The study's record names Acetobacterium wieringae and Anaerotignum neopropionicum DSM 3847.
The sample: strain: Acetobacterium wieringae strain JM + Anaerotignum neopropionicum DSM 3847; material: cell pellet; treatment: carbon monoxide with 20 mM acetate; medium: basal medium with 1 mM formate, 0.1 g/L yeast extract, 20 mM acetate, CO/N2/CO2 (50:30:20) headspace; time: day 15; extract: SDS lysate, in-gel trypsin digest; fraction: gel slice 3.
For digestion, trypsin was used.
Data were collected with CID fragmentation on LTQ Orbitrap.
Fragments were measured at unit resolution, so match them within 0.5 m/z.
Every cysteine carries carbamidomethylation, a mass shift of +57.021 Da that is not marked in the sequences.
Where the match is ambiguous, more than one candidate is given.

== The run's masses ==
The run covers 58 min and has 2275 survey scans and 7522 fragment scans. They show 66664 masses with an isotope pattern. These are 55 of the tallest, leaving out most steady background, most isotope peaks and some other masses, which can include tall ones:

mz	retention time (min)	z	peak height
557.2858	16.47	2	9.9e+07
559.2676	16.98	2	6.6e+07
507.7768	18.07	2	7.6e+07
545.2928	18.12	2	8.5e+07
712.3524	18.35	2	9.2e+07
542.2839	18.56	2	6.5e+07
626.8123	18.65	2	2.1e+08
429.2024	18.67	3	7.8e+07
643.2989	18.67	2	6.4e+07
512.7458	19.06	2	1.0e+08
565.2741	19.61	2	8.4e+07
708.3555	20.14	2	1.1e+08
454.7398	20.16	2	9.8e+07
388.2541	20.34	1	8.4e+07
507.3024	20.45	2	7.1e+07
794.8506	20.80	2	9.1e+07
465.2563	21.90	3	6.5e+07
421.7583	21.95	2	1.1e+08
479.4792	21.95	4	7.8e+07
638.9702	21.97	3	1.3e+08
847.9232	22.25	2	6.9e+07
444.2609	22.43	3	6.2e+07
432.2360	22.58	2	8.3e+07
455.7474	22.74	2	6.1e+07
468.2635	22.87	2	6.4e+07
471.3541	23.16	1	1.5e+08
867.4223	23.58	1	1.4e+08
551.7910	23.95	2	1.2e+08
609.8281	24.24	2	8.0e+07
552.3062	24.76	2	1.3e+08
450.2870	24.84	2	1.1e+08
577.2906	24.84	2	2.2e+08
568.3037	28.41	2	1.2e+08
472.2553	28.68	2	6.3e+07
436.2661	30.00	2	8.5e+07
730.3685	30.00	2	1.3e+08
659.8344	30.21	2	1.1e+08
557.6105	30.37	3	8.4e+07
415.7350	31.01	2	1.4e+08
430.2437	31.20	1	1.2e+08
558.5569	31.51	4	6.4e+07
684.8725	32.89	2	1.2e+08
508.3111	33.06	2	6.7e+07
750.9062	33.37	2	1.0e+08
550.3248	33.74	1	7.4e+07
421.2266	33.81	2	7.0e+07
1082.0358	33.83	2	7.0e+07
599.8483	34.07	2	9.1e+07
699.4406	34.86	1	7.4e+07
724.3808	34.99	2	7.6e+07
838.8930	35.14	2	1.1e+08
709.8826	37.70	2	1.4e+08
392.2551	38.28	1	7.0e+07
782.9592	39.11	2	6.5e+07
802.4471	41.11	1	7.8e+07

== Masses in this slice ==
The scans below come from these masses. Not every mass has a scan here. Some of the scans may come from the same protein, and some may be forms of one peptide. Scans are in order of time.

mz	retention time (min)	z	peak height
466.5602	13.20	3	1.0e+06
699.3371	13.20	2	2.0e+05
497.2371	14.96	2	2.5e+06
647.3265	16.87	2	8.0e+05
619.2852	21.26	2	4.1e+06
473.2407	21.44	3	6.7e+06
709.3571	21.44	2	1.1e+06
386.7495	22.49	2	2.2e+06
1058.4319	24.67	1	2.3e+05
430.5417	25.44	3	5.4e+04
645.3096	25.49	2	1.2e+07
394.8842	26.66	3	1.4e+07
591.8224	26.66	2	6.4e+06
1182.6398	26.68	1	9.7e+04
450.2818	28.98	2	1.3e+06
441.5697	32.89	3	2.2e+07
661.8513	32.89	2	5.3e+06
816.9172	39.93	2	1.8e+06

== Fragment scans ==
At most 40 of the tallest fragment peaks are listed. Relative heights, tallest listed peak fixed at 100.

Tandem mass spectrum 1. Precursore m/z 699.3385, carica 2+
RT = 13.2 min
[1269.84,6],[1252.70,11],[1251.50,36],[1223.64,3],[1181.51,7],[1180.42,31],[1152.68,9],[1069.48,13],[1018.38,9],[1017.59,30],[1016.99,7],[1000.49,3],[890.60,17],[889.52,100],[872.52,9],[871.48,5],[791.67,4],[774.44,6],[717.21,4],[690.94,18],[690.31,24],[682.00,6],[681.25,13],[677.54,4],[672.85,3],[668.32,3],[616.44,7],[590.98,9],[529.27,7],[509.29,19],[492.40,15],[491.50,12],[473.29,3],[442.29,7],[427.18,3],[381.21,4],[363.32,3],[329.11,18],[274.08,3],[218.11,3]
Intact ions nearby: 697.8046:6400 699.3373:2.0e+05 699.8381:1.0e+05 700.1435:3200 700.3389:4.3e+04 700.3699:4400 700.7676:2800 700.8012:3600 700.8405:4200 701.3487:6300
Putative IDs:
  RGDISSTGDQYAK: 99%
From: Orotidine 5'-phosphate decarboxylase (pyrF, A0A1F2PG73, Acetobacterium wieringae)
Assignments: 218.11 is y2, 329.11 is b3, 363.32 is y3-H2O, 381.21 is y3, 442.29 is b4, 492.40 is y4-NH3, 509.29 is y4, 529.27 is b5, 590.98 is b11 2+, 616.44 is b6, 681.25 is y6, 690.31 is precursor-H2O 2+, 717.21 is b7, 774.44 is b8, 871.48 is b9-H2O, 872.52 is b9-NH3, 889.52 is b9, 890.60 is b9 M+1, 1000.49 is b10-NH3, 1017.59 is b10, 1069.48 is y10, 1152.68 is a11, 1180.42 is b11, 1181.51 is b11 M+1, 1251.50 is b12, 1252.70 is b12 M+1

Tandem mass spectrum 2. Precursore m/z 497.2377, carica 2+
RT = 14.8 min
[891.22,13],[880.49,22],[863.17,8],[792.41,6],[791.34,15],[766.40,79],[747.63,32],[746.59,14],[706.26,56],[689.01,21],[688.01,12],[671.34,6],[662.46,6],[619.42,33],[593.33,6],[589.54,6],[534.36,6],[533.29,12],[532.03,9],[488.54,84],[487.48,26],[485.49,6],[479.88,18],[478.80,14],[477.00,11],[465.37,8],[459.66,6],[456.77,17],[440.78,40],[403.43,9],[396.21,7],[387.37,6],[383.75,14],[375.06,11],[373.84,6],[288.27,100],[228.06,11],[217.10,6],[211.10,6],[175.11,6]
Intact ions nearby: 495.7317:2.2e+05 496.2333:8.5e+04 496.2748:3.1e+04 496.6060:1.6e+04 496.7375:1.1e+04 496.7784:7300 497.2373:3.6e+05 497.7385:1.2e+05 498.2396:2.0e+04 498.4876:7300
Putative IDs:
  INM(ox)DTDLR: 99%
From: Fructose-bisphosphate aldolase (fba, A0A136WE92, Anaerotignum neopropionicum)
Assignments: 175.11 is y1, 211.10 is b2-NH3, 228.06 is b2, 288.27 is y2, 375.06 is b3, 383.75 is y6 2+, 403.43 is y3, 440.78 is y7 2+, 488.54 is precursor-H2O 2+, 619.42 is y5, 706.26 is b6, 766.40 is y6, 791.34 is a7, 880.49 is y7

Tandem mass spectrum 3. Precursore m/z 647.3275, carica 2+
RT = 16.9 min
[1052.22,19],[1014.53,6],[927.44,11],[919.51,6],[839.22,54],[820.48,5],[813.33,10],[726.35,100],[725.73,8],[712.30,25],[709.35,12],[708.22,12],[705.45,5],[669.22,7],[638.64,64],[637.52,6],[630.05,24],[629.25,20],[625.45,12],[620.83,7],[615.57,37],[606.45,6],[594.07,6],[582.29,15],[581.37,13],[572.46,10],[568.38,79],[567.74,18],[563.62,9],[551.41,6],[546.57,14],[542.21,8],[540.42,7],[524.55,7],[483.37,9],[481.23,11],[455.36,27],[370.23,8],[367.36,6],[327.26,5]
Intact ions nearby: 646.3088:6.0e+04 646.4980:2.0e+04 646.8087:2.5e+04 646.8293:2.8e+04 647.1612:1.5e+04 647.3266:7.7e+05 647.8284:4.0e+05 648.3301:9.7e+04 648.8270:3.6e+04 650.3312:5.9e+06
Putative IDs:
  IKNVIGSTNSM(ox)N: 99%
From: Fructose-bisphosphate aldolase (fba, A0A136WE92, Anaerotignum neopropionicum)
Assignments: 367.36 is y3, 455.36 is b4, 481.23 is y4, 540.42 is a5, 551.41 is b5-NH3, 568.38 is b5, 581.37 is b11 2+, 582.29 is y5, 625.45 is b6, 638.64 is precursor-H2O 2+, 669.22 is y6, 708.22 is y7-H2O, 712.30 is b7, 726.35 is y7, 813.33 is b8, 839.22 is y8, 927.44 is b9, 1014.53 is b10, 1052.22 is y10

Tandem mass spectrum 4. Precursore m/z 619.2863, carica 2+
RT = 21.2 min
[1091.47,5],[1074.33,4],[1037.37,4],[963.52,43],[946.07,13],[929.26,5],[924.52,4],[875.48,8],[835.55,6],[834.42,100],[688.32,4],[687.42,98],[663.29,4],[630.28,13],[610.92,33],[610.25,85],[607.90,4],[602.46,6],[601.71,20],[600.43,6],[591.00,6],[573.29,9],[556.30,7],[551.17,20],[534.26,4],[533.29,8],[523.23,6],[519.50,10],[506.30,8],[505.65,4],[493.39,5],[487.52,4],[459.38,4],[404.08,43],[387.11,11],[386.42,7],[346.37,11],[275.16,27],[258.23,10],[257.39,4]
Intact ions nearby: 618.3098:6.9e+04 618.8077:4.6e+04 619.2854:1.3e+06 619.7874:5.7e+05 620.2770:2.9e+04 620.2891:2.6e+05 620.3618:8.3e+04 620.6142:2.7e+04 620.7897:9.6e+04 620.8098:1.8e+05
Putative IDs:
  CNEFGGNIAGAK: 99%
From: Fructose-bisphosphate aldolase (fba, A0A136WE92, Anaerotignum neopropionicum)
Assignments: 258.23 is y3-NH3 or b2-NH3, 275.16 is y3 or b2, 346.37 is y4, 387.11 is b3-NH3, 404.08 is b3, 459.38 is y5, 523.23 is a4, 533.29 is b4-H2O, 551.17 is b4, 556.30 is y6-NH3, 573.29 is y6, 610.25 is precursor-H2O 2+, 630.28 is y7, 687.42 is y8, 688.32 is y8 M+1, 834.42 is y9, 835.55 is y9 M+1, 963.52 is y10, 1074.33 is b11-NH3, 1091.47 is b11

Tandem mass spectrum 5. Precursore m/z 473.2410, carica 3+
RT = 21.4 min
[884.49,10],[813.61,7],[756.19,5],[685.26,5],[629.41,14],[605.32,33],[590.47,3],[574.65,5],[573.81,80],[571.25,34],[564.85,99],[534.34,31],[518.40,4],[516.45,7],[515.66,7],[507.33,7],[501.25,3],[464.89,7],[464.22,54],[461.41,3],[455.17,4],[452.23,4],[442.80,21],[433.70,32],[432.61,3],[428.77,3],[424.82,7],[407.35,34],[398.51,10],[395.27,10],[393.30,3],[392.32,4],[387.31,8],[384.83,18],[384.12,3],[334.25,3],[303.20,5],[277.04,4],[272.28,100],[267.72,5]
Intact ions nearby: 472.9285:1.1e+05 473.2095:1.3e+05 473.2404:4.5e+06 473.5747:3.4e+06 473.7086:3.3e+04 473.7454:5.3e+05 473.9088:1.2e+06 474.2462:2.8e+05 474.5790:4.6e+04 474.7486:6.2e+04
Putative IDs:
  KSLGENPSAFDPR: 99%
From: Fructose-bisphosphate aldolase (fba, A0A136WE92, Anaerotignum neopropionicum)
Assignments: 267.72 is y4 2+, 272.28 is y2, 303.20 is y5 2+, 387.31 is y3, 395.27 is y7 2+, 398.51 is b8-H2O 2+, 407.35 is b8 2+, 442.80 is b9 2+, 452.23 is y8 2+, 534.34 is y4, 564.85 is b11-H2O 2+, 573.81 is b11 2+, 605.32 is y5, 629.41 is b6, 813.61 is b8, 884.49 is b9

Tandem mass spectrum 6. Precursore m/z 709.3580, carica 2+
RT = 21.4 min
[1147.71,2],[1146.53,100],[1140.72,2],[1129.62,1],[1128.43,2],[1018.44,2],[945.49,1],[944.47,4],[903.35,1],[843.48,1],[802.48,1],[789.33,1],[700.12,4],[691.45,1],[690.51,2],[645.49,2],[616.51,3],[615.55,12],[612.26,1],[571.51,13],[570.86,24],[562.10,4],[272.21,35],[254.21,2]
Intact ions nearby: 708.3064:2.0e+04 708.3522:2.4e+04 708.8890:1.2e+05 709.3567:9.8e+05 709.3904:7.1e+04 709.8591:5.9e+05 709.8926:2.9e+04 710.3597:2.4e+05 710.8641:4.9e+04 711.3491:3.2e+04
Putative IDs:
  KSLGENPSAFDPR: 90%
From: Fructose-bisphosphate aldolase (fba, A0A136WE92, Anaerotignum neopropionicum)
Assignments: 272.21 is y2, 1128.43 is b11-H2O, 1146.53 is b11, 1147.71 is b11 M+1

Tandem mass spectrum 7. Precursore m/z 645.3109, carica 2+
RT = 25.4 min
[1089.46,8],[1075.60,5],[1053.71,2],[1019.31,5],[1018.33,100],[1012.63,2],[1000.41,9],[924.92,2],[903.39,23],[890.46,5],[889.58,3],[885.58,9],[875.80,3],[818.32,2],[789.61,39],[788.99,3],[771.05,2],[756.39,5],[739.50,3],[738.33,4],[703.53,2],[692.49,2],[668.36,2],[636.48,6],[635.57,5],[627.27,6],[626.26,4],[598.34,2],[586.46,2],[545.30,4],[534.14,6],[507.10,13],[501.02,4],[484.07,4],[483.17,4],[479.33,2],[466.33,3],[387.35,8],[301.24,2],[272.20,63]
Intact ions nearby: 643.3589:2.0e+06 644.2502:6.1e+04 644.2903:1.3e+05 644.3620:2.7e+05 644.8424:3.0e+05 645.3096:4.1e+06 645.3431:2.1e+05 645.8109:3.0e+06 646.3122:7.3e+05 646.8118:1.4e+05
Compared with scan 5, this peptide measures about 128.09 Da lighter. Recurring here: scan 5's y2 and y4. Shifted by that mass: that scan's b6 to 501.02 (b5 here), b9 to 756.39 (b8 here).
Putative IDs:
  SLGENPSAFDPR: 99%
From: Fructose-bisphosphate aldolase (fba, A0A136WE92, Anaerotignum neopropionicum)
Assignments: 272.20 is y2, 387.35 is y3 or b4, 483.17 is b5-H2O, 501.02 is b5, 534.14 is y4, 545.30 is y10 2+, 598.34 is b6, 636.48 is precursor-H2O 2+, 668.36 is b7-NH3, 692.49 is y6, 738.33 is b8-H2O, 756.39 is b8, 789.61 is y7, 885.58 is b9-H2O or y8-H2O, 903.39 is y8 or b9, 1000.41 is b10-H2O, 1018.33 is b10, 1019.31 is b10 M+1, 1089.46 is y10

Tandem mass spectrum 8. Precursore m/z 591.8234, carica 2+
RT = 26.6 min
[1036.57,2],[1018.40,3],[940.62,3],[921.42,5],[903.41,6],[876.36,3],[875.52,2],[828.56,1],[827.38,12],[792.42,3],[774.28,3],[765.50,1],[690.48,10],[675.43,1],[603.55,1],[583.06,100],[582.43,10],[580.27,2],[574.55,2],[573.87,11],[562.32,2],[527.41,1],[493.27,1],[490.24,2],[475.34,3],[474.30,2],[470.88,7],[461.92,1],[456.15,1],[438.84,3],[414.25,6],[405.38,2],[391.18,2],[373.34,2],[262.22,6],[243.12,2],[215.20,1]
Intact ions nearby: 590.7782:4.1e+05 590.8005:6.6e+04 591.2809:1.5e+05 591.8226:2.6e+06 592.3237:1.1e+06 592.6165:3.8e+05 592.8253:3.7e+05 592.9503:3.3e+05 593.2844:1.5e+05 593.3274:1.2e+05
Putative IDs:
  ELIHSLVEDK: 99%
From: Fructose-bisphosphate aldolase (fba, A0A136WE92, Anaerotignum neopropionicum)
Assignments: 243.12 is b2, 262.22 is y2, 391.18 is y3, 405.38 is y7-H2O 2+, 414.25 is y7 2+, 470.88 is y8 2+, 475.34 is b4-H2O, 490.24 is y4, 493.27 is b4, 562.32 is b5-H2O, 580.27 is b5, 583.06 is precursor-H2O 2+, 690.48 is y6, 792.42 is b7, 827.38 is y7, 828.56 is y7 M+1, 903.41 is b8-H2O, 921.42 is b8, 940.62 is y8, 1018.40 is b9-H2O

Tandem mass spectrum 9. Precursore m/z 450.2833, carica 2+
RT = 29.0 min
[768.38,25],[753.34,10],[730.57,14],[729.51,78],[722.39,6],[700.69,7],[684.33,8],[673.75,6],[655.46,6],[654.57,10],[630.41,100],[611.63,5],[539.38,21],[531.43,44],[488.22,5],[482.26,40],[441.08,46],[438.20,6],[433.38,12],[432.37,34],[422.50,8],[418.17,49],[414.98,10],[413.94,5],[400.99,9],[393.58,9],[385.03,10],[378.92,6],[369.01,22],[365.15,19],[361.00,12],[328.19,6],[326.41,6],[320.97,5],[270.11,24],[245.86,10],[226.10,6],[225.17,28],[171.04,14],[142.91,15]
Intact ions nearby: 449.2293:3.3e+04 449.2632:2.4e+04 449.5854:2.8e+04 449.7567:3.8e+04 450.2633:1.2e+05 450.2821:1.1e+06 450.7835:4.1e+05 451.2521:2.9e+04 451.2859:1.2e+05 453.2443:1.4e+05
Putative IDs:
  GIVVIGDVK: 99%
From: Orotidine 5'-phosphate decarboxylase (pyrF, A0A1F2PG73, Acetobacterium wieringae)
Assignments: 142.91 is a2, 171.04 is b2, 270.11 is b3, 361.00 is y3, 365.15 is y7 2+, 369.01 is b4, 418.17 is y4, 441.08 is precursor-H2O 2+, 482.26 is b5, 531.43 is y5, 539.38 is b6, 630.41 is y6, 729.51 is y7, 730.57 is y7 M+1, 753.34 is b8

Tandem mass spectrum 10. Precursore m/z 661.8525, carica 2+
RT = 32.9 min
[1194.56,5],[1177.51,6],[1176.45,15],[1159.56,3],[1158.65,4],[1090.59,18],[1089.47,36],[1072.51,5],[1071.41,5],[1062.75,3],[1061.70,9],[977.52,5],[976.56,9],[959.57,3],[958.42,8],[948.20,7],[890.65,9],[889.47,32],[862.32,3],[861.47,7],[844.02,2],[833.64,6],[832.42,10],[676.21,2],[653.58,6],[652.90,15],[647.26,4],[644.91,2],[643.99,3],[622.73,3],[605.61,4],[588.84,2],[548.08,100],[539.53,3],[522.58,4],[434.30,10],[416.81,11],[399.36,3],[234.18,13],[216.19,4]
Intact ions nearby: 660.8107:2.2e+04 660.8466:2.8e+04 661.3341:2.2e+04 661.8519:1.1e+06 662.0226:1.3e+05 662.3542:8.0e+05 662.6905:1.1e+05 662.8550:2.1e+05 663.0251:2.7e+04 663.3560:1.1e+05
Putative IDs:
  LDFDRLESISK: 99%
From: Fructose-bisphosphate aldolase (fba, A0A136WE92, Anaerotignum neopropionicum)
Assignments: 216.19 is y2-H2O, 234.18 is y2, 416.81 is y7 2+, 434.30 is y4, 548.08 is y9 2+, 647.26 is b5, 652.90 is precursor-H2O 2+, 676.21 is y6, 832.42 is y7, 861.47 is a7, 889.47 is b7, 890.65 is b7 M+1, 958.42 is b8-H2O, 976.56 is b8, 977.52 is b8 M+1, 1061.70 is a9, 1071.41 is b9-H2O, 1072.51 is b9-NH3, 1089.47 is b9, 1090.59 is b9 M+1, 1158.65 is b10-H2O, 1176.45 is b10, 1177.51 is b10 M+1

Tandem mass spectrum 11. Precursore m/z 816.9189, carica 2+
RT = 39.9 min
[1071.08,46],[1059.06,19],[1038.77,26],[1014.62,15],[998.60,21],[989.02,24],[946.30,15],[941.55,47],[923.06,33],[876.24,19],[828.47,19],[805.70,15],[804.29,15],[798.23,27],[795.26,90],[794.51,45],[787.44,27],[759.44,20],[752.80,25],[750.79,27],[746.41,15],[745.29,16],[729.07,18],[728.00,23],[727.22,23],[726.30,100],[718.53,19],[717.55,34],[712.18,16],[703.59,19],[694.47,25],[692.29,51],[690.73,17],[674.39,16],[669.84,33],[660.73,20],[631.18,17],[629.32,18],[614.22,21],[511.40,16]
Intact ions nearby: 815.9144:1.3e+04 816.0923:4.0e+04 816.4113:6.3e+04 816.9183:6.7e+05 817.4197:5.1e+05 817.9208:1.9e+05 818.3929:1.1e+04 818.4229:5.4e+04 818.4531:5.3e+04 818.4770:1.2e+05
Putative IDs:
  TGVDSLAIAIGTSHGAY: 99%
From: Fructose-bisphosphate aldolase (fba, A0A136WE92, Anaerotignum neopropionicum)
Assignments: 692.29 is y7, 726.30 is b16 2+, 828.47 is b9, 876.24 is y9, 941.55 is b10, 998.60 is b11

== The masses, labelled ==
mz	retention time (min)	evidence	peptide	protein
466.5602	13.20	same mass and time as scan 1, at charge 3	RGDISSTGDQYAK	pyrF
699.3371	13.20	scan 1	RGDISSTGDQYAK	pyrF
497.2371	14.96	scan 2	INM(ox)DTDLR	fba
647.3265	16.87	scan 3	IKNVIGSTNSM(ox)N	fba
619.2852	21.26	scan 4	CNEFGGNIAGAK	fba
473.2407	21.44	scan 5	KSLGENPSAFDPR	fba
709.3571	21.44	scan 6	KSLGENPSAFDPR	fba
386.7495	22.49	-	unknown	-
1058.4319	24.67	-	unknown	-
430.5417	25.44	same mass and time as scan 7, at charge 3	SLGENPSAFDPR	fba
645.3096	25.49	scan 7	SLGENPSAFDPR	fba
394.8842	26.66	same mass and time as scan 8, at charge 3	ELIHSLVEDK	fba
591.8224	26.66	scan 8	ELIHSLVEDK	fba
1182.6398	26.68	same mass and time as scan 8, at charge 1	ELIHSLVEDK	fba
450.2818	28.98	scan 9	GIVVIGDVK	pyrF
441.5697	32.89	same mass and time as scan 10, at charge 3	LDFDRLESISK	fba
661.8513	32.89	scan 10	LDFDRLESISK	fba
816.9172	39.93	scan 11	TGVDSLAIAIGTSHGAY	fba

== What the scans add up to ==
- Scans 1 and 9: 2 peptides of Orotidine 5'-phosphate decarboxylase (pyrF, A0A1F2PG73, Acetobacterium wieringae). These scans cover residues 90-111 of its 286 residues.
- Scans 2, 3, 4, 5, 6, 7, 8, 10 and 11: 8 peptides of Fructose-bisphosphate aldolase (fba, A0A136WE92, Anaerotignum neopropionicum). These scans cover residues 167-183, 191-201, 229-240, 258-265, 274-286 and 294-315 of its 315 residues.